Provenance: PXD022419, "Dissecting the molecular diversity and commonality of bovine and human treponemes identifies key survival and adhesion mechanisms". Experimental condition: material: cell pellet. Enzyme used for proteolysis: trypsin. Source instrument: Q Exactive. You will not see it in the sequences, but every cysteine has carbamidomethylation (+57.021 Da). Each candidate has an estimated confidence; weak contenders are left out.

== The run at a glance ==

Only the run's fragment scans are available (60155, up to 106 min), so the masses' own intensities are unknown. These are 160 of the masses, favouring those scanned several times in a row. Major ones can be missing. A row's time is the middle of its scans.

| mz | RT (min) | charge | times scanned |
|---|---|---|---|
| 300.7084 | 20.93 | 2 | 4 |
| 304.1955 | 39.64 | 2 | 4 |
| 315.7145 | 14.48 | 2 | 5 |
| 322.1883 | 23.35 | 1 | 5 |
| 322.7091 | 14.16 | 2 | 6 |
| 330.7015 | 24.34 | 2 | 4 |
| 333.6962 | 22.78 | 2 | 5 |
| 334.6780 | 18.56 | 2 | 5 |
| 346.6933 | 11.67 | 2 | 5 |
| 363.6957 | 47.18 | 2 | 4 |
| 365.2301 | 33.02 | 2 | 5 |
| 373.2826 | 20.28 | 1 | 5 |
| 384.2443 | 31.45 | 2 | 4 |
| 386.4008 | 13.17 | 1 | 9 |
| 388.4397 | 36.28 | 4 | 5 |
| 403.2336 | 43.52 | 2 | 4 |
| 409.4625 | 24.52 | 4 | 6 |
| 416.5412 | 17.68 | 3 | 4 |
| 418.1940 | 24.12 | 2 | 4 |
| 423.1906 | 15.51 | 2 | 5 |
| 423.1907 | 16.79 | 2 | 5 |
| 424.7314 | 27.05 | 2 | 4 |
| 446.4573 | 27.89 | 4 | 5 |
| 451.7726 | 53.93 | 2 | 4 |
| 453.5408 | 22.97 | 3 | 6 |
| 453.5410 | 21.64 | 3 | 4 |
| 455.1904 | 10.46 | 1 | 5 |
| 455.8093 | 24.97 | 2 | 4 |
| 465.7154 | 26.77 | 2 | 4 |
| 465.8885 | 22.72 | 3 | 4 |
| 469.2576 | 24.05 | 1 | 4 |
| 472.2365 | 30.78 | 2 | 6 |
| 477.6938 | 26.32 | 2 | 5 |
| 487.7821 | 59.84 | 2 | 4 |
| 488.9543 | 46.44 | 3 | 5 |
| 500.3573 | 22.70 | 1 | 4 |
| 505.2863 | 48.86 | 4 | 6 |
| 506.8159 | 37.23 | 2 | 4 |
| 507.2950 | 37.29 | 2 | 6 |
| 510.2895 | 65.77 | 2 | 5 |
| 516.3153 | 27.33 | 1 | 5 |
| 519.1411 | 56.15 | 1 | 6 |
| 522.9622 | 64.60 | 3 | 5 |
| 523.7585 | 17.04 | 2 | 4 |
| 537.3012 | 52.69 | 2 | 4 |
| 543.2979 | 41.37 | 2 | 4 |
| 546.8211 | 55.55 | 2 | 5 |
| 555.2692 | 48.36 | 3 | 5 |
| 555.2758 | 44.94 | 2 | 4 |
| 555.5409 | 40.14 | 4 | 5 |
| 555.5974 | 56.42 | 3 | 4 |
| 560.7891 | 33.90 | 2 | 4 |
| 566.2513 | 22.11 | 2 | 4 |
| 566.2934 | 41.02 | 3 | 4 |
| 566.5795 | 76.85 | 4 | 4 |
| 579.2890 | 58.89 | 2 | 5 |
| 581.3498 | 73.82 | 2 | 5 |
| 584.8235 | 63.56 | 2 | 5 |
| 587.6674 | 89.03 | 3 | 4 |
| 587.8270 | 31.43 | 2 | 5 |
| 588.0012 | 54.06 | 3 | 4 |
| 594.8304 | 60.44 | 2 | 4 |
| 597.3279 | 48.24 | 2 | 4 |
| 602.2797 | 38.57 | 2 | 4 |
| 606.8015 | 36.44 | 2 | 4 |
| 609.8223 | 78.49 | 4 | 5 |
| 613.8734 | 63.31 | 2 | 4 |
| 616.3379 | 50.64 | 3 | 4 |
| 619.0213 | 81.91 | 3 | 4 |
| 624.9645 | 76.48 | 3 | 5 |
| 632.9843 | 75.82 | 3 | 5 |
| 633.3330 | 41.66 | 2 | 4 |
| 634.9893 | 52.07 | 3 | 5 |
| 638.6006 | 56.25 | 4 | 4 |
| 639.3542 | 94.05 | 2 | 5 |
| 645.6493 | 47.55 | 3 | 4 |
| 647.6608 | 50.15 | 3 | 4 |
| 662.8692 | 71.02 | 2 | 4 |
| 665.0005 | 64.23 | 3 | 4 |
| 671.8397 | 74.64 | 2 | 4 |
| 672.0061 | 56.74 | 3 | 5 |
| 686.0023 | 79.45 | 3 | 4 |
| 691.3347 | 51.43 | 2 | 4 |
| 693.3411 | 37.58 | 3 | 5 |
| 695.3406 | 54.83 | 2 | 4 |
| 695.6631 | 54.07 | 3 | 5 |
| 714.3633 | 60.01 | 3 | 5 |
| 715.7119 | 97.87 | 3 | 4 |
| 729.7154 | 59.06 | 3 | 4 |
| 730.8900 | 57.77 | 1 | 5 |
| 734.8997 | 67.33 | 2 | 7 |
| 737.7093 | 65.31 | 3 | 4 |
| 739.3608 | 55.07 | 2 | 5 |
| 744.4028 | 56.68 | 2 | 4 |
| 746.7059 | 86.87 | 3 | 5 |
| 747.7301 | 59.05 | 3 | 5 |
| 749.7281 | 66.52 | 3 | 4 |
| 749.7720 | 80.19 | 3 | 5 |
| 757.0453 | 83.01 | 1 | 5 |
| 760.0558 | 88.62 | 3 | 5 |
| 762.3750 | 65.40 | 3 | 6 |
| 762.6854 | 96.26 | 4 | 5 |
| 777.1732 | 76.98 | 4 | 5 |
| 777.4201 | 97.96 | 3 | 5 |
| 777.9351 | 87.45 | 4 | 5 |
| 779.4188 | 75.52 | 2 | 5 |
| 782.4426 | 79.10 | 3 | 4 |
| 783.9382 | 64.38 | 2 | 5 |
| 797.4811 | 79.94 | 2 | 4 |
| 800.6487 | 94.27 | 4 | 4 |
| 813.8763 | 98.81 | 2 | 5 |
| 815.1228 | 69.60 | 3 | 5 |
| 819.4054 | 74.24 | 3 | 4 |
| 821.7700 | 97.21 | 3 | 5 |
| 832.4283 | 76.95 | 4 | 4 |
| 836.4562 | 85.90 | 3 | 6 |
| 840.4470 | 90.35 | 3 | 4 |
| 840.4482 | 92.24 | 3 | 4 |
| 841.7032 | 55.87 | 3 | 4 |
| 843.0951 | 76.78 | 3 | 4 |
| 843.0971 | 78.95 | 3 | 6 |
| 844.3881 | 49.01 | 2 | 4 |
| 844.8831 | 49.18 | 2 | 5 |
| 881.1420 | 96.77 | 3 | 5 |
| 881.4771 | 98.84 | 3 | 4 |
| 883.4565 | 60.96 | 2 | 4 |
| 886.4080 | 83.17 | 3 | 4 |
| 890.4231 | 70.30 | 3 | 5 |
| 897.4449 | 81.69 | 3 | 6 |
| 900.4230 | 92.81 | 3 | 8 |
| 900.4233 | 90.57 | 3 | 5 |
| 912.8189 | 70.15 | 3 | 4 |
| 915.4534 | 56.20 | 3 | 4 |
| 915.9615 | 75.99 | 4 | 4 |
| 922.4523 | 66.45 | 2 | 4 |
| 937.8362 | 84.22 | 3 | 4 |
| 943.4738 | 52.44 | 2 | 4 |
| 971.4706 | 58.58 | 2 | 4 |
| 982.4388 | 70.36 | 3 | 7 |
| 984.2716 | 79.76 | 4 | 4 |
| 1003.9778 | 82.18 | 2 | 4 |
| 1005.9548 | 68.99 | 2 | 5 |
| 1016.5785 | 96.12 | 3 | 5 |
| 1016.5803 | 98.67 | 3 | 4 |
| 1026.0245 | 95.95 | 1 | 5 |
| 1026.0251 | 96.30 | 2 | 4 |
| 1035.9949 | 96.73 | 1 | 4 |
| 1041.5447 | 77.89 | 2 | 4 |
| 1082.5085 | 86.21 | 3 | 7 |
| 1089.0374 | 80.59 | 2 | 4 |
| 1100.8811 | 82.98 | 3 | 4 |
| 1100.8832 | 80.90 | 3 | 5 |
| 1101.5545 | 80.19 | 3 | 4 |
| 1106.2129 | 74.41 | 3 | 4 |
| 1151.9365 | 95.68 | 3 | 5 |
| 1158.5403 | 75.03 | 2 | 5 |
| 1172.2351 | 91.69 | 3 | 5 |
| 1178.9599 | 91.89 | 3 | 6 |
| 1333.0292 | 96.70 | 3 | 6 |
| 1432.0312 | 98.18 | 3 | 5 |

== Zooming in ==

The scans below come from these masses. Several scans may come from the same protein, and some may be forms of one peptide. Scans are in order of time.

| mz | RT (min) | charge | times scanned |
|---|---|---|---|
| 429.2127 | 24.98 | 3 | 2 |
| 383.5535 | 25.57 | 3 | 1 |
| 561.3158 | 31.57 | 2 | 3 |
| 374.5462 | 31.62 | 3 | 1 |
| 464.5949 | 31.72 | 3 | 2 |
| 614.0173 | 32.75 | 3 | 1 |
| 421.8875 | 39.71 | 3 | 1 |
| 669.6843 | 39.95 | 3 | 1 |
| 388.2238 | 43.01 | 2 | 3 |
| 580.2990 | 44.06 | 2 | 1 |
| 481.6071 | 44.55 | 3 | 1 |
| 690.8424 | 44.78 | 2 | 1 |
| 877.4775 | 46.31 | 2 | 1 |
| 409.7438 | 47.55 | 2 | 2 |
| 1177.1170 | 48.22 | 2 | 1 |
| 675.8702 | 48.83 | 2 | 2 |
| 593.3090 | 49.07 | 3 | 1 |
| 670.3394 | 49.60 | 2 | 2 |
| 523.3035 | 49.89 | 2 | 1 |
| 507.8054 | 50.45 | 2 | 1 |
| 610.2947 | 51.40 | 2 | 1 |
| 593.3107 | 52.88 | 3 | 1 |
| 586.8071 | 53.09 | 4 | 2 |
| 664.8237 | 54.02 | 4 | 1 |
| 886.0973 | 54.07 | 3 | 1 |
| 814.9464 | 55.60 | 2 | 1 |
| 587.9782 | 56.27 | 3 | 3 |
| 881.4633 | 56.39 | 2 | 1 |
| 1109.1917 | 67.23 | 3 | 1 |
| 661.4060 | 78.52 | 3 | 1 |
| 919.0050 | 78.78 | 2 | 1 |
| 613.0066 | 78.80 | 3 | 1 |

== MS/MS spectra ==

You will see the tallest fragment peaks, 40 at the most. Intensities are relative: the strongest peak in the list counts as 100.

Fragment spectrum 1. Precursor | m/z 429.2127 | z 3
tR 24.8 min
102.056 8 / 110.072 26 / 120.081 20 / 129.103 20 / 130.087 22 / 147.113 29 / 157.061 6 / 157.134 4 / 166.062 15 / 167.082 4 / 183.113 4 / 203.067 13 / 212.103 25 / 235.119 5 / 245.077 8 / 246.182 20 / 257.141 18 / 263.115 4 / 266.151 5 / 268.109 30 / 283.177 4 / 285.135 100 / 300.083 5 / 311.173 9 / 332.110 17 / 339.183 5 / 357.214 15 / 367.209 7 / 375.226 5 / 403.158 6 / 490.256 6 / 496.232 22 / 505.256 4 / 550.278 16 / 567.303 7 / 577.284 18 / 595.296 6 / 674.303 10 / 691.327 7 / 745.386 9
Identified fragments:
b2	285.14
y1	147.11
imm. H	110.07
PN internal	212.10
y1-NH3	130.09
b4	496.23
y1-H2O	129.10
y2	246.18
imm. F	120.08
a2	257.14
y5	577.28
SDE internal	332.11
y3-H2O	357.21
SD internal	203.07
y6-NH3	674.30
PNV internal	311.17
imm. E	102.06
DE internal	245.08
a5	567.30
y6	691.33
b5	595.30
y4	490.26
HP internal	235.12
y3	375.23
Match: FHPNVNSDEVK
Probability: 99%
Protein: Glutamate dehydrogenase (gluD, A0A0B7GUB4, Treponema phagedenis)

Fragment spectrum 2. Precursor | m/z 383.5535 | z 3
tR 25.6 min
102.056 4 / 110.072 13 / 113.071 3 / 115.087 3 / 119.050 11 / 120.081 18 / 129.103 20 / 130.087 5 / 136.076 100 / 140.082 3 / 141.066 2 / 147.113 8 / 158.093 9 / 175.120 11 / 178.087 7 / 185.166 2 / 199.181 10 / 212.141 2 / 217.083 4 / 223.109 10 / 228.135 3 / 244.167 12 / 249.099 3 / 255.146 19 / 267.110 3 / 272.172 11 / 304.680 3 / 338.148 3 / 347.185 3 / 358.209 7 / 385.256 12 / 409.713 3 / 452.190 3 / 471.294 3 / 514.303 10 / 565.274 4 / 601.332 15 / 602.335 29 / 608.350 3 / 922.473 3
Identified fragments:
y1-H2O	129.10
imm. H	110.07
y2	244.17
a2	199.18
y1	147.11
y3	358.21
y1-NH3	130.09
imm. E	102.06
y5	608.35
y4	471.29
y5 2+	304.68
y8	922.47
Match: LINAEHINPK
Probability: 99%
Protein: Glycerol-3-phosphate dehydrogenase [NAD(P)+] (gpsA, A0A0B7GXJ9, Treponema phagedenis)

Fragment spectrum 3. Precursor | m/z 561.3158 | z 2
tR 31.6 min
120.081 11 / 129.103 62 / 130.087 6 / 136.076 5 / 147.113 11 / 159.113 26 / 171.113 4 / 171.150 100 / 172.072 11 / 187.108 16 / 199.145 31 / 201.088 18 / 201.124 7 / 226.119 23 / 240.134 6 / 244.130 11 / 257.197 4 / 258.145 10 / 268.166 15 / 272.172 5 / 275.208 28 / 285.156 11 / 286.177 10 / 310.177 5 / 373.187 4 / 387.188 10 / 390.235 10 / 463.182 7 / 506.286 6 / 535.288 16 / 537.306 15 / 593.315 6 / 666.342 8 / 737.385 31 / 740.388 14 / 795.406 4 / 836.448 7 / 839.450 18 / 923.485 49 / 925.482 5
Identified fragments:
a2	171.15
y1-H2O	129.10
y8	923.49
b2	199.15
y6	737.39
y2	275.21
VS-CO internal	159.11
AE internal	201.09
VS internal	187.11
b3-H2O	268.17
y4	537.31
y1	147.11
DK internal	244.13
imm. F	120.08
SVAE internal	387.19
y3	390.24
SVA internal	258.15
b3	286.18
y5	666.34
y7	836.45
AEFD internal	463.18
SVA-H2O internal	240.13
y1-NH3	130.09
y2-H2O	257.20
VA internal	171.11
Match: VVSVAEFDKK
Probability: 99%
Protein: Glutamate dehydrogenase (gluD, A0A0B7GUB4, Treponema phagedenis)
Likely co-fragmented peptide: NGIVFSPHPR [z=2] - b2 172.07, y2 272.17, b3 285.16, y4 506.29, y5 593.32, y6 740.39, y7 839.45

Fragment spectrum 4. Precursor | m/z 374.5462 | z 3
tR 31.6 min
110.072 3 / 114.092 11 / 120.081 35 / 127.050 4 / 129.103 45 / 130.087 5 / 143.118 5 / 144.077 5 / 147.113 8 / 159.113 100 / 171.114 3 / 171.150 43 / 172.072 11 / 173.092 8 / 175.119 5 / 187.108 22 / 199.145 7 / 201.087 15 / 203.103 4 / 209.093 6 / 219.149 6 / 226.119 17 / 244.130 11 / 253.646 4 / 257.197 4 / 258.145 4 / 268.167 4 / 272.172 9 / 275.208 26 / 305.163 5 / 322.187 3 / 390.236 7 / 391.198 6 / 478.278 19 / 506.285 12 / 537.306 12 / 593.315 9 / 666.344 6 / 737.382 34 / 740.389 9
The same neutral mass as scan 3, at another charge and at about the same time. Recurring here: scan 3's b2, y1, y2, y3, y4, y5 and y6.
Identified fragments:
y1-H2O	129.10
a2	171.15
imm. F	120.08
y6	737.38
y2	275.21
y3-NH3 2+	187.11
y4	537.31
y1	147.11
y3	390.24
b2	199.15
FDK internal	391.20
y5	666.34
y1-NH3	130.09
b3-H2O	268.17
y2-H2O	257.20
SVA internal	258.15
Match: VVSVAEFDKK
Probability: 99%
Protein: Glutamate dehydrogenase (gluD, A0A0B7GUB4, Treponema phagedenis)

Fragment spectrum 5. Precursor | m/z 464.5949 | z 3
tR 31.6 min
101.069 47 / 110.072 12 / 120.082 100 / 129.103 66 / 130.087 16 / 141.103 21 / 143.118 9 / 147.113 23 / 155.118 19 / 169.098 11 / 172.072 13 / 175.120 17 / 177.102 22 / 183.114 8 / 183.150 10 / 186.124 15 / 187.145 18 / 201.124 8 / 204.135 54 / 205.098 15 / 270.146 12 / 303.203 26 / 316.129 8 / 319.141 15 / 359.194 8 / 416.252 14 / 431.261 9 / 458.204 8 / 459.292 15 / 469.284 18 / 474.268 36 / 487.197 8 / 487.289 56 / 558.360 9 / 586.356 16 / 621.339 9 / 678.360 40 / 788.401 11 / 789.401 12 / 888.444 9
Identified fragments:
imm. F	120.08
y1-H2O	129.10
b5	487.29
y2	204.14
y7	678.36
y5	474.27
y3	303.20
y1	147.11
GF-CO internal	177.10
b6	586.36
y1-NH3	130.09
a5	459.29
FGN internal	319.14
GF internal	205.10
y2-H2O	186.12
b4	416.25
GN internal	172.07
a6	558.36
y6	621.34
TV internal	201.12
TV-H2O internal	183.11
STVA internal	359.19
Match: KSTVAVQGFGNVGK
Probability: 99%
Protein: Glutamate dehydrogenase (gluD, A0A0B7GUB4, Treponema phagedenis)

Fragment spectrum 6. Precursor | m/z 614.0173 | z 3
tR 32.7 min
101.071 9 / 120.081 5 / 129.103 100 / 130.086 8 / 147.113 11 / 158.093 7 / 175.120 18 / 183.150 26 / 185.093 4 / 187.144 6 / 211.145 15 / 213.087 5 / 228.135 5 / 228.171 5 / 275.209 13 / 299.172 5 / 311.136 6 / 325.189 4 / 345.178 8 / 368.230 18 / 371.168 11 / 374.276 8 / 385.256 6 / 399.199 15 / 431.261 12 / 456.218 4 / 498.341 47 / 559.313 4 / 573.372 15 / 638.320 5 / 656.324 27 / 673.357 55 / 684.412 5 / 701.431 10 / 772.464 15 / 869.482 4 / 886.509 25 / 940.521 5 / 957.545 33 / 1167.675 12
Identified fragments:
y1-H2O	129.10
b6	673.36
y9	957.55
b6-NH3	656.32
PL-CO internal	183.15
y8	886.51
y5	573.37
y7	772.46
AQAQ internal	399.20
PL internal	211.15
y2	275.21
y11	1167.68
y1	147.11
y6	701.43
imm. Q	101.07
y3	374.28
y1-NH3	130.09
b3	345.18
VK internal	228.17
LAN internal	299.17
LN internal	228.14
y9-NH3	940.52
y6-NH3	684.41
LNP internal	325.19
y8-NH3	869.48
b5	559.31
Match: SKETLNPLANAQAQVKK
Probability: 99%
Protein: Glutamate dehydrogenase (gluD, A0A0B7GUB4, Treponema phagedenis)

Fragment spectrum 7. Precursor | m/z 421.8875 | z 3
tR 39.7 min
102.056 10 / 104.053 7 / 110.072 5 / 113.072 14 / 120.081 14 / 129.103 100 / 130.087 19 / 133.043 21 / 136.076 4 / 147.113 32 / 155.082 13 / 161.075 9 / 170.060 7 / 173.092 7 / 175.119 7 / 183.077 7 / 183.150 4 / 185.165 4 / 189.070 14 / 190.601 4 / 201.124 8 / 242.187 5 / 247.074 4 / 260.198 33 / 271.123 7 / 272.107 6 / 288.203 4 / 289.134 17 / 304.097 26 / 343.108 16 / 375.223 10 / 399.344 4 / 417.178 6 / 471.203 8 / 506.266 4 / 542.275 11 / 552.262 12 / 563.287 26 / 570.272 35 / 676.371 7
Identified fragments:
y1-H2O	129.10
b5-H2O	570.27
y2	260.20
y1	147.11
y5	563.29
GMD internal	304.10
imm. C(cam)	133.04
y1-NH3	130.09
CK internal	289.13
b3-H2O	343.11
GM internal	189.07
a1	102.06
y3	375.22
GM-CO internal	161.08
b4-H2O	471.20
b2-H2O	183.08
y6	676.37
imm. M	104.05
a2	173.09
LGMD internal	417.18
y2-H2O	242.19
y4	506.27
MD internal	247.07
Match: EACKVLGMDLK
Probability: 99%
Protein: Glutamate dehydrogenase (gluD, A0A0B7GUB4, Treponema phagedenis)

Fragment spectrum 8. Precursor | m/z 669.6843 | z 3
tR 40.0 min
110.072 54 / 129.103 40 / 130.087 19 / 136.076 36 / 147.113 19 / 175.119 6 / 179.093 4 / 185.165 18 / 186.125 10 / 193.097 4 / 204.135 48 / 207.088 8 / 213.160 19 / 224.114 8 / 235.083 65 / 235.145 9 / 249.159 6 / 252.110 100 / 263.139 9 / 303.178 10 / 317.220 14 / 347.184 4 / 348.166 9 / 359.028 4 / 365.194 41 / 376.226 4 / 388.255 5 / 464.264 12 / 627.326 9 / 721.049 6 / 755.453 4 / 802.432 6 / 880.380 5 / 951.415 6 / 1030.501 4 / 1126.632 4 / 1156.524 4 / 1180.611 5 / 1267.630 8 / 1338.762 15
Identified fragments:
b2	252.11
b2-NH3	235.08
imm. H	110.07
y2	204.14
b3	365.19
y1-H2O	129.10
imm. Y	136.08
y1	147.11
LV internal	213.16
y1-NH3	130.09
LV-CO internal	185.17
y3	317.22
b4	464.26
y2-H2O	186.13
b5	627.33
b3-NH3	348.17
VY internal	263.14
VY-CO internal	235.15
y13	1267.63
a2	224.11
y8	802.43
y4	388.26
LVY internal	376.23
b3-H2O	347.18
Match: NHLVYISGPSHGEEVALGK
Probability: 99%
Protein: Glycerol-3-phosphate dehydrogenase [NAD(P)+] (gpsA, A0A0B7GXJ9, Treponema phagedenis)

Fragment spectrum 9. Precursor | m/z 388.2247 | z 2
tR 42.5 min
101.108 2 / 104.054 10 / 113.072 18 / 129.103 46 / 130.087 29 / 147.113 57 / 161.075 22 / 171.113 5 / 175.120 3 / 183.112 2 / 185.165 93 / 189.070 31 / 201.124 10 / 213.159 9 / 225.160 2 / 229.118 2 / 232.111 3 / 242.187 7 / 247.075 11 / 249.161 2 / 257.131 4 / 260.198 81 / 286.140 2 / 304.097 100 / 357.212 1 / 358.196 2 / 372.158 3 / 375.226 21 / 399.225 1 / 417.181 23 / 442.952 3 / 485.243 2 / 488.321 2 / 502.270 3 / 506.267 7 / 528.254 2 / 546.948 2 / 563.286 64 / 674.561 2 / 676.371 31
Compared with scan 7, the neutral mass is about 488.21 Da lighter. The peaks in common include that scan's y1, y2, y3, y4, y5 and y6.
Identified fragments:
GMD internal	304.10
a2	185.17
y2	260.20
y5	563.29
y1	147.11
y1-H2O	129.10
GM internal	189.07
y6	676.37
y1-NH3	130.09
LGMD internal	417.18
GM-CO internal	161.08
y3	375.23
MD internal	247.08
imm. M	104.05
DL-CO internal	201.12
b2	213.16
a3	242.19
y4	506.27
LG internal	171.11
DL internal	229.12
y3-NH3	358.20
imm. K	101.11
y3-H2O	357.21
Match: VLGMDLK
Probability: 99%
Protein: Glutamate dehydrogenase (gluD, A0A0B7GUB4, Treponema phagedenis)

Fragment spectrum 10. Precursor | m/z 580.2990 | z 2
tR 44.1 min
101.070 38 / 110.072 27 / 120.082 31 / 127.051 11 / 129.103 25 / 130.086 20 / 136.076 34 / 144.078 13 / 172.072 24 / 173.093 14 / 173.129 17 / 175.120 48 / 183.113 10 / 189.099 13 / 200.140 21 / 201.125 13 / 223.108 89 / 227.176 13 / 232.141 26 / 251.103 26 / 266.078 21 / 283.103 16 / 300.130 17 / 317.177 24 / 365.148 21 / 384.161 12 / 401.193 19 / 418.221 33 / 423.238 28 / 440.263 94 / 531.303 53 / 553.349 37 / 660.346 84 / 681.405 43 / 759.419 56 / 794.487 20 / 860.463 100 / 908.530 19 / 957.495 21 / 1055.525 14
Identified fragments:
y7	860.46
y5	660.35
y6	759.42
y4	531.30
y1	175.12
imm. Q	101.07
y3	418.22
y2	232.14
b2	172.07
y3-NH3	401.19
b3	300.13
b3-NH3	283.10
a2	144.08
Match: NGQTVELWGR
Probability: 99%
Protein: Glycerol-3-phosphate dehydrogenase [NAD(P)+] (gpsA, A0A0B7GXJ9, Treponema phagedenis)
Likely co-fragmented peptide: SYNIQLPPAR [z=2] - b2 251.10, b3 365.15, y4 440.26, y5 553.35, y6 681.41, y7 794.49, y8 908.53

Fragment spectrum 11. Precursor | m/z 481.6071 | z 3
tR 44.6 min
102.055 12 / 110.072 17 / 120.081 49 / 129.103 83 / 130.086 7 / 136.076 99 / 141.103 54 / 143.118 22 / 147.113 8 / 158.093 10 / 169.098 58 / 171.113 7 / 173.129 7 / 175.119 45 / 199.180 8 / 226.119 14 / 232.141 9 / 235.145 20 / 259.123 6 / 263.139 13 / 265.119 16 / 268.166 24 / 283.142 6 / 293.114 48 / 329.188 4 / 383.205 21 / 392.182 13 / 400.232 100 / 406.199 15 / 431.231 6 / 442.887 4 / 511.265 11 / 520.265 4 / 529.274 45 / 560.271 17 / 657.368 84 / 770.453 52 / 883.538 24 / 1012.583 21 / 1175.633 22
Identified fragments:
y3	400.23
imm. Y	136.08
y5	657.37
b2	169.10
a2	141.10
y6	770.45
YE internal	293.11
y4	529.27
y1	175.12
y7	883.54
b3	268.17
y9	1175.63
AV-CO internal	143.12
y8	1012.58
y3-NH3	383.21
VY-CO internal	235.15
b5	560.27
YE-CO internal	265.12
YEL internal	406.20
PQ internal	226.12
VY internal	263.14
VYE internal	392.18
imm. E	102.06
y4-H2O	511.27
y1-NH3	158.09
AV internal	171.11
b4	431.23
y5 2+	329.19
Match: PAVYELLKEPQR
Probability: 99%
Protein: Glutamate dehydrogenase (gluD, A0A0B7GUB4, Treponema phagedenis)

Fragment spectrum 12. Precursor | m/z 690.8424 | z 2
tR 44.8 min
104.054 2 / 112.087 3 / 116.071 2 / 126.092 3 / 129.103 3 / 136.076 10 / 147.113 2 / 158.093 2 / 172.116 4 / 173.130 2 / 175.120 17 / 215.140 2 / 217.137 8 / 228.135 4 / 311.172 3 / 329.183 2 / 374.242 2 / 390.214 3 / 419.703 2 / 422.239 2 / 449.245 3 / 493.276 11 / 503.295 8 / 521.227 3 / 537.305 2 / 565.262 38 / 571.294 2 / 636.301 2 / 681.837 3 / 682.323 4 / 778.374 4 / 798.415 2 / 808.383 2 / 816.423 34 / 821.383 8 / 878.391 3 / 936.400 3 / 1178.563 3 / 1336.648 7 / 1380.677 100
Identified fragments:
p	1380.68
b6	565.26
y7	816.42
y1	175.12
y4	503.30
p-NH3 2+	682.32
b3	228.14
y8-NH3	936.40
p-H2O 2+	681.84
y3	390.21
b9	878.39
imm. R-NH3	112.09
b4-H2O	311.17
b4	329.18
y1-NH3	158.09
y7-H2O	798.42
Match: GGITVDPSELSQR with a sodium ion in place of a proton (+21.982 Da); the site is not settled
Probability: 90%
Protein: Glutamate dehydrogenase (gluD, A0A0B7GUB4, Treponema phagedenis)

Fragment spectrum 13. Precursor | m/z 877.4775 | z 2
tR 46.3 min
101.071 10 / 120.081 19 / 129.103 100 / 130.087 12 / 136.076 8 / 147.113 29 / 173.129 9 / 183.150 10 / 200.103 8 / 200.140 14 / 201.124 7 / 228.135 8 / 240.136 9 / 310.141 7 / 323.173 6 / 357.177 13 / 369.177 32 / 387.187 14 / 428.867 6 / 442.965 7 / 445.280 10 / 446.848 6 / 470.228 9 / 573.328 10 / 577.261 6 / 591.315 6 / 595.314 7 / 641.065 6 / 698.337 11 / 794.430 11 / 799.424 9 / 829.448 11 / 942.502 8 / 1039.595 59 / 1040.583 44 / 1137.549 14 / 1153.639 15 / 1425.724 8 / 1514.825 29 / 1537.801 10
Identified fragments:
y1-H2O	129.10
y10	1039.60
b3-H2O	369.18
y1	147.11
y11	1153.64
b3	387.19
y1-NH3	130.09
b6-NH3	698.34
y8	829.45
y5	573.33
y4	445.28
imm. Q	101.07
b2-H2O	240.14
b4-H2O	470.23
b11 2+	591.32
Match: (+42.01)-SKETLNPLANAQAQVK
Probability: 90%
Protein: Glutamate dehydrogenase (gluD, A0A0B7GUB4, Treponema phagedenis)

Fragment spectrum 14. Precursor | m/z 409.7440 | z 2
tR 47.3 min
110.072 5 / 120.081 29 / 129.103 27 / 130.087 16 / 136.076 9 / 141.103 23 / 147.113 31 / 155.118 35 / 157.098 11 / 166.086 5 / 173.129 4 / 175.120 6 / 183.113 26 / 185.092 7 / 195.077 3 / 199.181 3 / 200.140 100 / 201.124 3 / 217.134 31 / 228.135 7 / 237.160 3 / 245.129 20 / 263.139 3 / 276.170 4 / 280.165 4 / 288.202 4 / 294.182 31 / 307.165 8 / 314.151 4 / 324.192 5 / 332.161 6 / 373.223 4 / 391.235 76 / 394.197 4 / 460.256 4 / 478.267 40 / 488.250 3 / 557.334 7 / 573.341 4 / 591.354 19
Identified fragments:
a2	200.14
y3	391.24
y4	478.27
y2	294.18
PF-CO internal	217.13
y1	147.11
imm. F	120.08
y1-H2O	129.10
LS-H2O internal	183.11
PF internal	245.13
y5	591.35
y1-NH3	130.09
SP-CO internal	157.10
SP internal	185.09
b2	228.14
SPF internal	332.16
b3-NH3	324.19
y4-H2O	460.26
y5-H2O	573.34
y2-H2O	276.17
y3-H2O	373.22
LS-CO internal	173.13
SPF-H2O internal	314.15
LS internal	201.12
Match: NILSPFK
Probability: 99%
Protein: Glycerol-3-phosphate dehydrogenase [NAD(P)+] (gpsA, A0A0B7GXJ9, Treponema phagedenis)

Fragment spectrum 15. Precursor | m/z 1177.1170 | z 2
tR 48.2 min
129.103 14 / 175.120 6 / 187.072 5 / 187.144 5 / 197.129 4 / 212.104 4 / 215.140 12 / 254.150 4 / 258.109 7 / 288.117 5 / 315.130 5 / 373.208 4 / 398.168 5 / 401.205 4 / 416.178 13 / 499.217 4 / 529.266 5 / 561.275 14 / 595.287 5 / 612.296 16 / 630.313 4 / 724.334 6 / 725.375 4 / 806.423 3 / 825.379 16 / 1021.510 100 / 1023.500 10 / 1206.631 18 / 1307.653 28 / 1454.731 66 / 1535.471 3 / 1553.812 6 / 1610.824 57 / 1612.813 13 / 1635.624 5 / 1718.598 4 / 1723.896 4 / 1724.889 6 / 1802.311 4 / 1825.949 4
Identified fragments:
y10	1021.51
y14	1454.73
y16	1610.82
y13	1307.65
y12	1206.63
b6-H2O	612.30
y8	825.38
y6	561.28
TGEQ internal	416.18
b2	215.14
EQ internal	258.11
y15	1553.81
y17 isotope	1724.89
y1	175.12
y7	724.33
GE internal	187.07
b5	529.27
a2	187.14
GEQ internal	315.13
b7-H2O	725.38
b3-H2O	254.15
a4	373.21
b2-H2O	197.13
b6	630.31
y17	1723.90
b4	401.21
Match: LTGEQTIGVFTGKPVTYGGSQGR
Probability: 99%
Protein: Glutamate dehydrogenase (gluD, A0A0B7GUB4, Treponema phagedenis)

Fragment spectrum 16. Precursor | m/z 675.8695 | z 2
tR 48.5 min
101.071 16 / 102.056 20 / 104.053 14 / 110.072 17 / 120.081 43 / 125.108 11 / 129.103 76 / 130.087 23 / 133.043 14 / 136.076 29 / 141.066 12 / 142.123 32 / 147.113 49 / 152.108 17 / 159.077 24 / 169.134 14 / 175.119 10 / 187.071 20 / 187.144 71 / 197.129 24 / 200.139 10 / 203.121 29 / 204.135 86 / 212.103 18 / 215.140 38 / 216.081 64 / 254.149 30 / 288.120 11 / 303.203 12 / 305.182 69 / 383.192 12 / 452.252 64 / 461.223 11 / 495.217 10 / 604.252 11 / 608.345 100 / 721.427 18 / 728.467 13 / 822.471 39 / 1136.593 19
Identified fragments:
y6	608.35
y2	204.14
y1-H2O	129.10
a2	187.14
y3	305.18
y4	452.25
y1	147.11
imm. F	120.08
y8	822.47
b2	215.14
b3-H2O	254.15
b2-H2O	197.13
TG internal	159.08
y1-NH3	130.09
GE internal	187.07
imm. E	102.06
y11	1136.59
y7	721.43
imm. Q	101.07
b4-H2O	383.19
TG-H2O internal	141.07
TGE internal	288.12
Match: LTGEQTIGVFTGK
Probability: 99%
Protein: Glutamate dehydrogenase (gluD, A0A0B7GUB4, Treponema phagedenis)

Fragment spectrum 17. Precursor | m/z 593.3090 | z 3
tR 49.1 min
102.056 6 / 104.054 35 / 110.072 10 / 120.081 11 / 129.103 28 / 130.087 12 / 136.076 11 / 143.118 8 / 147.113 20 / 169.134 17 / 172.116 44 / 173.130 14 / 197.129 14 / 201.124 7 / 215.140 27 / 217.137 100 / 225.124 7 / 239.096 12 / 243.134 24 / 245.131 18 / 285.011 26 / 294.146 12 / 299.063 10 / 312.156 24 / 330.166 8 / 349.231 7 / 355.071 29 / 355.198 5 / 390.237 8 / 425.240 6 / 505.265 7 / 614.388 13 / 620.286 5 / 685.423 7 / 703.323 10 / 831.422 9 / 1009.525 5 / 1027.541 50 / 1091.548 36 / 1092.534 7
Identified fragments:
a2	217.14
y10-CH4SO	1027.54
y10	1091.55
imm. M	104.05
y1-H2O	129.10
EIS-H2O internal	312.16
y1	147.11
b2	245.13
y1-NH3	130.09
y8-CH4SO	831.42
EIS internal	330.17
y4	390.24
y5	505.27
imm. E	102.06
y6	620.29
Match: MIEISIPVKM(+15.99)DDGSVK
Probability: 90%
Protein: Glutamate dehydrogenase (gluD, A0A0B7GUB4, Treponema phagedenis)

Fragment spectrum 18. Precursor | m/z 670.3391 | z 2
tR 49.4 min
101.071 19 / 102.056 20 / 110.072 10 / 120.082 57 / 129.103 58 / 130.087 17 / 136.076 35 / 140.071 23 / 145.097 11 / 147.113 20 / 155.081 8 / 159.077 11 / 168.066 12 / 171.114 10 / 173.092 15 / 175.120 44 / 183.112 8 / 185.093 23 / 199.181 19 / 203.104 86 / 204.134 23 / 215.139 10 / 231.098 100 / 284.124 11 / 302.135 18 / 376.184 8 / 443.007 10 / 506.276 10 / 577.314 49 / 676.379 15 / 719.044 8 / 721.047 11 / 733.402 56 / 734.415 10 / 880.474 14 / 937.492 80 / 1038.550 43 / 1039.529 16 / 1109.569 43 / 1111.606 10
Identified fragments:
b2	231.10
a2	203.10
y9	937.49
imm. F	120.08
y7	733.40
y5	577.31
y1	175.12
y10	1038.55
y11	1109.57
imm. E	102.06
b3	302.14
AT internal	173.09
y6	676.38
y8	880.47
TG internal	159.08
AT-CO internal	145.10
b3-H2O	284.12
y4	506.28
VA internal	171.11
AT-H2O internal	155.08
Match: TEATGFGVAVTMR
Probability: 99%
Protein: Glutamate dehydrogenase (gluD, A0A0B7GUB4, Treponema phagedenis)

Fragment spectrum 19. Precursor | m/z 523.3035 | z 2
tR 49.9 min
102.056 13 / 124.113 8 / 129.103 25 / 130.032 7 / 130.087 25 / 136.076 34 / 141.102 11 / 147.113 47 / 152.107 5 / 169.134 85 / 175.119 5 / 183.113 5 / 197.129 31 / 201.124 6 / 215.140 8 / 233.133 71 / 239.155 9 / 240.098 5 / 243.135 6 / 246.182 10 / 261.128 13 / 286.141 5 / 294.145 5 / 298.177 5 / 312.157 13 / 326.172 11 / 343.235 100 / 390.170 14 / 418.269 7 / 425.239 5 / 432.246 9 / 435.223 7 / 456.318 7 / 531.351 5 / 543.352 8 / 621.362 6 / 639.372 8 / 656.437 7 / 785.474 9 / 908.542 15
Identified fragments:
y3	343.24
a2	233.13
y1	147.11
b2-CH4SO	197.13
y1-NH3	130.09
y1-H2O	129.10
b3	390.17
b2	261.13
imm. E	102.06
b3-CH4SO	326.17
y2	246.18
y7	785.47
b6-CH4SO	639.37
y5	543.35
IE-CO internal	215.14
y6	656.44
y4	456.32
IS internal	201.12
IE internal	243.14
IS-H2O internal	183.11
SIP internal	298.18
Match: M(+15.99)IEISIPVK
Probability: 99%
Protein: Glutamate dehydrogenase (gluD, A0A0B7GUB4, Treponema phagedenis)

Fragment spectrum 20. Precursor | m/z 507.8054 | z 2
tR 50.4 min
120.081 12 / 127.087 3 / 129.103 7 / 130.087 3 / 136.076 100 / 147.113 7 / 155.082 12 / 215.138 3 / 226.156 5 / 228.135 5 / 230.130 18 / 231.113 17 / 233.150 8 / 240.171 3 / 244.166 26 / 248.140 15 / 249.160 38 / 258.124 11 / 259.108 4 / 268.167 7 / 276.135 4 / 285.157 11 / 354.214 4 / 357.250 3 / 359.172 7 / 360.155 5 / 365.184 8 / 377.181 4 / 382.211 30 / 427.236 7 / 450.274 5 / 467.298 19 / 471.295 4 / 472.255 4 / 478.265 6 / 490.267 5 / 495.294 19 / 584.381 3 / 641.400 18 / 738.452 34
Identified fragments:
imm. Y	136.08
a2	249.16
y7	738.45
PGIN internal	382.21
y2	244.17
PGINL internal	495.29
y6	641.40
PG internal	155.08
GIN internal	285.16
y1-H2O	129.10
LPG internal	268.17
y1	147.11
y2-H2O	226.16
IN internal	228.14
y4	471.30
y5	584.38
y1-NH3	130.09
PG-CO internal	127.09
y3	357.25
Match: YLPGINLPK
Probability: 99%
Protein: Glycerol-3-phosphate dehydrogenase [NAD(P)+] (gpsA, A0A0B7GXJ9, Treponema phagedenis)

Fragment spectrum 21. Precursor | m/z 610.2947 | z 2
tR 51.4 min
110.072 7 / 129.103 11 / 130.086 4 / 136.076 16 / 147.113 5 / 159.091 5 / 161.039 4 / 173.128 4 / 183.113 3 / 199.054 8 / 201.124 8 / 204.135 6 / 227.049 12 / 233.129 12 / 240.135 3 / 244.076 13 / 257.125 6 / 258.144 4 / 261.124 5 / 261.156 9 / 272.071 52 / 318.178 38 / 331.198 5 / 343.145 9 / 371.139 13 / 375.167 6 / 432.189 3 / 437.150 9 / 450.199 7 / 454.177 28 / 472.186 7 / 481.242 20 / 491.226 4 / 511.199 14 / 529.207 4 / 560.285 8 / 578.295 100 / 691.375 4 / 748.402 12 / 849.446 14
Identified fragments:
y6	578.30
b2	272.07
y4	318.18
b4-H2O	454.18
y5	481.24
imm. Y	136.08
b5-H2O	511.20
y9	849.45
b3	371.14
a2	244.08
y8	748.40
PY-CO internal	233.13
y1-H2O	129.10
y3	261.16
a3	343.15
VT internal	201.12
b4	472.19
y2	204.14
PYGG internal	375.17
y1	147.11
PY internal	261.12
VTG internal	258.14
b5	529.21
VT-CO internal	173.13
y1-NH3	130.09
y7	691.38
VT-H2O internal	183.11
VTG-H2O internal	240.14
PYGGG internal	432.19
Match: CQ(-17.03)VTGIPYGGGK
Probability: 75%
Protein: Glutamate dehydrogenase (gluD, A0A0B7GUB4, Treponema phagedenis), if the peptide is right

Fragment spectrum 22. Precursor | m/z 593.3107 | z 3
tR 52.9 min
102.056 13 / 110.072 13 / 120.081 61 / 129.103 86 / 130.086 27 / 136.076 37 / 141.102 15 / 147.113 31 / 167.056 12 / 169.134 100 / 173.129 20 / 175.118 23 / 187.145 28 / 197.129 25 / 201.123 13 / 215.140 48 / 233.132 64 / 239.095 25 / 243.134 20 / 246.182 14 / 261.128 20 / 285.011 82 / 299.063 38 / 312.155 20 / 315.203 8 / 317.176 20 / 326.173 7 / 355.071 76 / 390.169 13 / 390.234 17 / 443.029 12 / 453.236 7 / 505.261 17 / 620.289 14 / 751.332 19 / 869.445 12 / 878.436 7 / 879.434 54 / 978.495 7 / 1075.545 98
Same precursor as scan 17, but 4 min later. A modification may sit on another residue here, which would move the fragments between the two sites. Recurring here: that scan's y1, y4, y5 and y6.
Identified fragments:
y10	1075.55
y1-H2O	129.10
a2	233.13
y8	879.43
y1	147.11
y1-NH3	130.09
b2-CH4SO	197.13
b2	261.13
y7	751.33
y4	390.23
y5	505.26
y2	246.18
y6	620.29
imm. E	102.06
b3	390.17
y3-H2O	315.20
y9	978.50
b3-CH4SO	326.17
Match: M(+15.99)IEISIPVKMDDGSVK
Probability: 99%
Protein: Glutamate dehydrogenase (gluD, A0A0B7GUB4, Treponema phagedenis)

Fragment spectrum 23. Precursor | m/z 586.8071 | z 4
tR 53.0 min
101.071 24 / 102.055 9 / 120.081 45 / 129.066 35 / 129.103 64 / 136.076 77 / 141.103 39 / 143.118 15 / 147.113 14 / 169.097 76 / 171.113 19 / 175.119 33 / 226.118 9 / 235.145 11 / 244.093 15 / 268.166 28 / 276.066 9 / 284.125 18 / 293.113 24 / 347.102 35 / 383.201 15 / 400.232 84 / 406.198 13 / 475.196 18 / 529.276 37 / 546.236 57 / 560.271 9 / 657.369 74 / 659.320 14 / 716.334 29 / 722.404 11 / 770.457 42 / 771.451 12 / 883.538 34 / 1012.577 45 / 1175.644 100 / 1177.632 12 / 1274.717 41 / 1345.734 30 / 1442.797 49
Relative to scan 11, this peptide measures about 901.40 Da heavier. Shared peaks include that scan's y1, y3, y4, y5, y6, y7, y8 and y9.
Identified fragments:
y9	1175.64
y3	400.23
imm. Y	136.08
PA internal	169.10
y5	657.37
b5	546.24
y12	1442.80
y8	1012.58
y6	770.46
y10	1274.72
PA-CO internal	141.10
y4	529.28
ACD internal	347.10
GA internal	129.07
y7	883.54
y1	175.12
y11	1345.73
b7	716.33
PAV internal	268.17
imm. Q	101.07
YE internal	293.11
LG internal	171.11
ADP internal	284.13
b4	475.20
LG-CO internal	143.12
y3-NH3	383.20
GAD internal	244.09
b6	659.32
YEL internal	406.20
PQ internal	226.12
CD internal	276.07
PAVYE internal	560.27
imm. E	102.06
Match: KACDALGADPAVYELLKEPQR
Probability: 99%
Protein: Glutamate dehydrogenase (gluD, A0A0B7GUB4, Treponema phagedenis)

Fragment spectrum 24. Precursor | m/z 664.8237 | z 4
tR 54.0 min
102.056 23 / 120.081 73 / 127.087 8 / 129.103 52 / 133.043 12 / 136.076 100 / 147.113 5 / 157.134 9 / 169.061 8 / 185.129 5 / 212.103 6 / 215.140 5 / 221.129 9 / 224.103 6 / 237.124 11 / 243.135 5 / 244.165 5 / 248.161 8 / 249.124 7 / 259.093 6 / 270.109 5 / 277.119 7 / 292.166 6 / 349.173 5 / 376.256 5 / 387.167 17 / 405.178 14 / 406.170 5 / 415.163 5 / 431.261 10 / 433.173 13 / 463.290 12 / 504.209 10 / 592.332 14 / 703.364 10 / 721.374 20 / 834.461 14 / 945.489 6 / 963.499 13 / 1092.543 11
Identified fragments:
imm. Y	136.08
imm. F	120.08
y1-H2O	129.10
a1	102.06
y6	721.37
y5	592.33
y7	834.46
b4-H2O	433.17
y8	963.50
y4	463.29
y9	1092.54
b5-H2O	504.21
y6-H2O	703.36
FT-CO internal	221.13
AI-CO internal	157.13
y2	248.16
b2-H2O	169.06
FT internal	249.12
FE internal	277.12
EE internal	259.09
y8-H2O	945.49
YK internal	292.17
y1	147.11
EL internal	243.14
y3	376.26
b3-H2O	270.11
EL-CO internal	215.14
AI internal	185.13
Match: EGTYAIYKEGGFTFEELEESKTK
Probability: 90%
Protein: Glutamate dehydrogenase (gluD, A0A0B7GUB4, Treponema phagedenis)

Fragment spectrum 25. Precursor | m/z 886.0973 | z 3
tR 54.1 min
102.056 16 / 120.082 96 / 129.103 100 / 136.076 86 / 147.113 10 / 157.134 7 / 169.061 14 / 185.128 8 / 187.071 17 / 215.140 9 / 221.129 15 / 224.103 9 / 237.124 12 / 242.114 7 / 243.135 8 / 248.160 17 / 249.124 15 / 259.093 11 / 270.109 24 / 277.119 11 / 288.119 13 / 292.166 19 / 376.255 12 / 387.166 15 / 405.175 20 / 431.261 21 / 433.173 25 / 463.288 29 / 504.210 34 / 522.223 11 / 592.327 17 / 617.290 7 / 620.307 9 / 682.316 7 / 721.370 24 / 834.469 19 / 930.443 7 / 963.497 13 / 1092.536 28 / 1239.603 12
Same neutral mass as scan 24, in a different charge state and at about the same time. Recurring here: that scan's y2, y3, y4, y5, y6, y7, y8 and y9.
Identified fragments:
y1-H2O	129.10
imm. F	120.08
imm. Y	136.08
b5-H2O	504.21
y4	463.29
y9	1092.54
b4-H2O	433.17
b3-H2O	270.11
y6	721.37
YK internal	292.17
y7	834.47
y5	592.33
y2	248.16
b2	187.07
a1	102.06
FT internal	249.12
FT-CO internal	221.13
b2-H2O	169.06
y8	963.50
b3	288.12
y10	1239.60
y3	376.26
EE internal	259.09
FE internal	277.12
b5	522.22
y1	147.11
y10 2+	620.31
EL-CO internal	215.14
EL internal	243.14
AI internal	185.13
b6-H2O	617.29
AI-CO internal	157.13
Match: EGTYAIYKEGGFTFEELEESKTK
Probability: 99%
Protein: Glutamate dehydrogenase (gluD, A0A0B7GUB4, Treponema phagedenis)

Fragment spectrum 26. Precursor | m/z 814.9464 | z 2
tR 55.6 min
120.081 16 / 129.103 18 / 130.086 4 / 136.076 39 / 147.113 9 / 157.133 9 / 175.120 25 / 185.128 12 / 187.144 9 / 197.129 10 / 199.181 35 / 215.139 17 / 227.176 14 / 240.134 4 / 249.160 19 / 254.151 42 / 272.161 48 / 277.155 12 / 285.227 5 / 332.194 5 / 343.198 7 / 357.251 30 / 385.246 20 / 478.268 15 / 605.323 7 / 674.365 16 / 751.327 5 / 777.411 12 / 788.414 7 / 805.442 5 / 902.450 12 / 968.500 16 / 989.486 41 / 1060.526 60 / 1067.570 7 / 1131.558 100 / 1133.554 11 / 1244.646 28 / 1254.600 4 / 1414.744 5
Identified fragments:
y11	1131.56
y10	1060.53
b3	272.16
b3-H2O	254.15
y9	989.49
LI-CO internal	199.18
a4	357.25
y12	1244.65
y1	175.12
b4	385.25
b2	215.14
y6	674.37
LI internal	227.18
y8	902.45
IA internal	185.13
b2-H2O	197.13
a2	187.14
IA-CO internal	157.13
IAAS internal	343.20
y7	788.41
y14	1414.74
Match: ITGLIAASNNPMSAIR
Probability: 99%
Protein: Glycerol-3-phosphate dehydrogenase [NAD(P)+] (gpsA, A0A0B7GXJ9, Treponema phagedenis)

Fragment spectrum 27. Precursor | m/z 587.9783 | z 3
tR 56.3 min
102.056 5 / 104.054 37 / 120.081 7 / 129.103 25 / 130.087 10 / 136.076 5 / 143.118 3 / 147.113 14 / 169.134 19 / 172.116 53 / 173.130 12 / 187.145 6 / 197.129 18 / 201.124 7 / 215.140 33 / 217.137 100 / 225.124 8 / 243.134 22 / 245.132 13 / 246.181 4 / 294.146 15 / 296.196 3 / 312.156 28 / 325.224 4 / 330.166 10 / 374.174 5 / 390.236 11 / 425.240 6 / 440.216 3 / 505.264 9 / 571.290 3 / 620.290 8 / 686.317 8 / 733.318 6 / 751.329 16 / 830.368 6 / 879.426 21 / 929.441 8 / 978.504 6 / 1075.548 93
Compared with scan 17, this peptide measures about 15.99 Da lighter. The peaks in common include scan 17's b2, y1, y4, y5 and y6. Moved by the same mass: scan 17's y10 to 1075.55.
Identified fragments:
a2	217.14
y10	1075.55
imm. M	104.05
IE-CO internal	215.14
EIS-H2O internal	312.16
y1-H2O	129.10
IE internal	243.13
y8	879.43
PV-CO internal	169.13
PV internal	197.13
y7	751.33
y1	147.11
b2	245.13
IS-CO internal	173.13
y4	390.24
y1-NH3	130.09
EIS internal	330.17
y5	505.26
IE-H2O internal	225.12
PVKMDD internal	686.32
y6	620.29
IS internal	201.12
y7-H2O	733.32
imm. E	102.06
b3	374.17
PVK internal	325.22
y2	246.18
PVKMD internal	571.29
y8 2+	440.22
Match: MIEISIPVKMDDGSVK
Probability: 99%
Protein: Glutamate dehydrogenase (gluD, A0A0B7GUB4, Treponema phagedenis)

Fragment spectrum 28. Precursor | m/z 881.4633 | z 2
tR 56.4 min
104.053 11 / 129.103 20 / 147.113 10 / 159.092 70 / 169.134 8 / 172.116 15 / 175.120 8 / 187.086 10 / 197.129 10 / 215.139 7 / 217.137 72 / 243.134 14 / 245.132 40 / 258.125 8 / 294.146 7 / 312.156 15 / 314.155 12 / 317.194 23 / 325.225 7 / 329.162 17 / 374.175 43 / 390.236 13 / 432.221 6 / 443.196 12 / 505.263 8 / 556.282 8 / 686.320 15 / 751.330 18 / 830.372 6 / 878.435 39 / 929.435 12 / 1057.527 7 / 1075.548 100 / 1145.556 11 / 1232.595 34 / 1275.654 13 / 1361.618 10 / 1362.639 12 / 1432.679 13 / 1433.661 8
The same neutral mass as scan 27, at another charge and at about the same time. Shared peaks include scan 27's b2, b3, y1, y4, y5, y7 and y10.
Identified fragments:
y10	1075.55
a2	217.14
b3	374.18
b2	245.13
y1-H2O	129.10
y7	751.33
PVKMDD internal	686.32
IE internal	243.13
y12	1275.65
y4	390.24
imm. M	104.05
y1	147.11
PV internal	197.13
b5-H2O	556.28
PV-CO internal	169.13
y5	505.26
IE-CO internal	215.14
PVK internal	325.23
Match: MIEISIPVKMDDGSVK
Probability: 99%
Protein: Glutamate dehydrogenase (gluD, A0A0B7GUB4, Treponema phagedenis)

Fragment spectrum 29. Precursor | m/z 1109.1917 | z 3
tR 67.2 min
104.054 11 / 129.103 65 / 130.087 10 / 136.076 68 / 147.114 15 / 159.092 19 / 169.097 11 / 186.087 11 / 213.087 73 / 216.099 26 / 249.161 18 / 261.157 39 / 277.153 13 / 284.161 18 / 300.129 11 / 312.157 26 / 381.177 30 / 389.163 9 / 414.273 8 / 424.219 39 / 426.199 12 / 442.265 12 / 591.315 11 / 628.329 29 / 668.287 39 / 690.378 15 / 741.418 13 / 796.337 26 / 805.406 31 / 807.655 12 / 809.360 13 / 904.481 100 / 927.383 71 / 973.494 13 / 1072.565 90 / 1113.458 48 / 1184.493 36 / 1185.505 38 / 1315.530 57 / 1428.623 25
Identified fragments:
b8	904.48
b10	1072.57
PD internal	213.09
y7	927.38
imm. Y	136.08
y1-H2O	129.10
y10	1315.53
y8	1113.46
y5	668.29
y3	424.22
y2	261.16
y9 isotope	1185.51
y9	1184.49
b7	805.41
PAPD internal	381.18
DVP internal	312.16
NT internal	216.10
y6	796.34
y11	1428.62
imm. W	159.09
a2	249.16
y1	147.11
b6	690.38
b2	277.15
KVDV internal	442.27
PDVN internal	426.20
PA internal	169.10
imm. M	104.05
b5	591.32
NGQ internal	300.13
GQ internal	186.09
y1-NH3	130.09
MAW internal	389.16
Match: YLGEKVDVPAPDVNTNGQIMAWMQDEYNK
Probability: 99%
Protein: Glutamate dehydrogenase (gluD, A0A0B7GUB4, Treponema phagedenis)

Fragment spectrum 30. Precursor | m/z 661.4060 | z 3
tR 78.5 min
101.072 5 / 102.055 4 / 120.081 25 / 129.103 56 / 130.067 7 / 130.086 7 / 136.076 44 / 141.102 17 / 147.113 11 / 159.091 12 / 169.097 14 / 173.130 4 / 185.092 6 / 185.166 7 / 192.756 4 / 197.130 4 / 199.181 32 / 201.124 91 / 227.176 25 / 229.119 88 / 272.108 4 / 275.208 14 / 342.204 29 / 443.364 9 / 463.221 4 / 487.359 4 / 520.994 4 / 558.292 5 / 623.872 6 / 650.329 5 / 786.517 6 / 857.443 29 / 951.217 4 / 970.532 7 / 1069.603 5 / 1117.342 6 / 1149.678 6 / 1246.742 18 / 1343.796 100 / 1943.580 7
Identified fragments:
y12	1343.80
a2	201.12
b2	229.12
y1-H2O	129.10
imm. Y	136.08
LI-CO internal	199.18
b3	342.20
LI internal	227.18
y11	1246.74
AP-CO internal	141.10
y2	275.21
AP internal	169.10
y1	147.11
y1-NH3	130.09
y11 2+	623.87
y7	786.52
y10	1149.68
PS internal	185.09
PPSLY internal	558.29
YLAD internal	463.22
y4	487.36
Match: DLIILAPPSLYLADIVKK
Probability: 99%
Protein: Glycerol-3-phosphate dehydrogenase [NAD(P)+] (gpsA, A0A0B7GXJ9, Treponema phagedenis)

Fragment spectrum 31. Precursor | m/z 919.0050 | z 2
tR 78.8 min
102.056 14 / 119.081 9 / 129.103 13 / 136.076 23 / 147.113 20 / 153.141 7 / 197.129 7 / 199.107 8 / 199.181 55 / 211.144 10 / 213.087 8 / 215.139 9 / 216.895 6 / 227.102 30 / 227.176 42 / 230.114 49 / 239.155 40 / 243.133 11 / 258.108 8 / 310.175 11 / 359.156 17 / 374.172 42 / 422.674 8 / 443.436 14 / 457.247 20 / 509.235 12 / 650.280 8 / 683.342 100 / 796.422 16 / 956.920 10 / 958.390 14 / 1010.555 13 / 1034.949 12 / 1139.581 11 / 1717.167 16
Identified fragments:
y5	683.34
a2	199.18
TQ internal	230.11
PEF internal	374.17
b2	227.18
PE internal	227.10
imm. Y	136.08
y1	147.11
y3	457.25
TQE internal	359.16
y6	796.42
imm. E	102.06
y8	1010.56
y1-H2O	129.10
y9	1139.58
y2	310.18
EL internal	243.13
LP internal	211.14
IT internal	215.14
PE-CO internal	199.11
QE internal	258.11
IT-H2O internal	197.13
Match: LITQELETILPEFYK
Probability: 99%
Protein: Glycerol-3-phosphate dehydrogenase [NAD(P)+] (gpsA, A0A0B7GXJ9, Treponema phagedenis)

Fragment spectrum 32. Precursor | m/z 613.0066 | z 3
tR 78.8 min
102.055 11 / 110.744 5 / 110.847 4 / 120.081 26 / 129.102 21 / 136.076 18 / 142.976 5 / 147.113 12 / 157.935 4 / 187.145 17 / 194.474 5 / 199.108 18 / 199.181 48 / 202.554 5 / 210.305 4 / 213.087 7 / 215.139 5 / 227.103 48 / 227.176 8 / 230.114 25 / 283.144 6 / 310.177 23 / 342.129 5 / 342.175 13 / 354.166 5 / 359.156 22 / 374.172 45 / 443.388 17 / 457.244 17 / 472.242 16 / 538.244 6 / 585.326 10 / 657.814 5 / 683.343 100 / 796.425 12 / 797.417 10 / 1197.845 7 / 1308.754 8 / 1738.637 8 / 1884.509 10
Same neutral mass as scan 31, at another charge and at about the same time. Recurring here: that scan's b2, y1, y2, y3, y5 and y6.
Identified fragments:
y5	683.34
a2	199.18
PE internal	227.10
PEF internal	374.17
imm. F	120.08
TQ internal	230.11
y2	310.18
TQE internal	359.16
y1-H2O	129.10
PE-CO internal	199.11
imm. Y	136.08
y3	457.24
IT-CO internal	187.15
ITQE internal	472.24
y5 2+	342.18
y1	147.11
y6	796.43
imm. E	102.06
b5	585.33
y13-NH3 2+	797.42
b2	227.18
IT internal	215.14
Match: LITQELETILPEFYK
Probability: 99%
Protein: Glycerol-3-phosphate dehydrogenase [NAD(P)+] (gpsA, A0A0B7GXJ9, Treponema phagedenis)

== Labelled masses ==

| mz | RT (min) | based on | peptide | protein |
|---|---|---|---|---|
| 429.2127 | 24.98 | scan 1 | FHPNVNSDEVK | gluD |
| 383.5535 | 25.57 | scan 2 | LINAEHINPK | gpsA |
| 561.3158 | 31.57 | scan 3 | VVSVAEFDKK | gluD |
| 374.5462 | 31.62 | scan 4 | VVSVAEFDKK | gluD |
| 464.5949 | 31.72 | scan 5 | KSTVAVQGFGNVGK | gluD |
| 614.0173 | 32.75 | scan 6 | SKETLNPLANAQAQVKK | gluD |
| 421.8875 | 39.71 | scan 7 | EACKVLGMDLK | gluD |
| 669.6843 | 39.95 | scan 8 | NHLVYISGPSHGEEVALGK | gpsA |
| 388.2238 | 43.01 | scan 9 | VLGMDLK | gluD |
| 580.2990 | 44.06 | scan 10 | NGQTVELWGR | gpsA |
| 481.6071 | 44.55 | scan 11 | PAVYELLKEPQR | gluD |
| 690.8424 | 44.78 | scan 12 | GGITVDPSELSQR with a sodium ion in place of a proton (+21.982 Da); the site is not settled | gluD |
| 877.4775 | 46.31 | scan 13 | (+42.01)-SKETLNPLANAQAQVK | gluD |
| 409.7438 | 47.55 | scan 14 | NILSPFK | gpsA |
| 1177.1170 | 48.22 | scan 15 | LTGEQTIGVFTGKPVTYGGSQGR | gluD |
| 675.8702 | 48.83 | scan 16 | LTGEQTIGVFTGK | gluD |
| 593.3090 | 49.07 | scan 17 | MIEISIPVKM(+15.99)DDGSVK | gluD |
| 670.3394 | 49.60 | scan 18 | TEATGFGVAVTMR | gluD |
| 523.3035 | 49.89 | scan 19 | M(+15.99)IEISIPVK | gluD |
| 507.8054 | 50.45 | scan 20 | YLPGINLPK | gpsA |
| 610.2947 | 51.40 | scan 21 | CQ(-17.03)VTGIPYGGGK (uncertain) | gluD, if the peptide is right |
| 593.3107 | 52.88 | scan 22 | M(+15.99)IEISIPVKMDDGSVK | gluD |
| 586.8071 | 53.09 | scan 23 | KACDALGADPAVYELLKEPQR | gluD |
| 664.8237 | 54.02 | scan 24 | EGTYAIYKEGGFTFEELEESKTK | gluD |
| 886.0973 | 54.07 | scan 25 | EGTYAIYKEGGFTFEELEESKTK | gluD |
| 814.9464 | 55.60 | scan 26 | ITGLIAASNNPMSAIR | gpsA |
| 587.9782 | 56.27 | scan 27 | MIEISIPVKMDDGSVK | gluD |
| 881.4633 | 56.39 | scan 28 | MIEISIPVKMDDGSVK | gluD |
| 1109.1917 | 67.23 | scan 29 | YLGEKVDVPAPDVNTNGQIMAWMQDEYNK | gluD |
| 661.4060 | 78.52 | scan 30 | DLIILAPPSLYLADIVKK | gpsA |
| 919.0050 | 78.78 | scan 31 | LITQELETILPEFYK | gpsA |
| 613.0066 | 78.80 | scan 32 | LITQELETILPEFYK | gpsA |

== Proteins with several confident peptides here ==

- Scans 1, 3, 4, 5, 6, 7, 9, 11, 12, 13, 15, 16, 17, 18, 19, 22, 23, 24, 25, 27, 28 and 29: 17 peptides of Glutamate dehydrogenase (gluD, A0A0B7GUB4, Treponema phagedenis). These scans cover residues 2-54, 76-86, 108-120, 136-225 and 238-270 of its 421 residues. Scan 21 may belong here too.
- Scans 2, 8, 10, 14, 20, 26, 30, 31 and 32: 8 peptides of Glycerol-3-phosphate dehydrogenase [NAD(P)+] (gpsA, A0A0B7GXJ9, Treponema phagedenis). These scans cover residues 23-32, 39-57, 73-90, 125-174 and 284-290 of its 351 residues.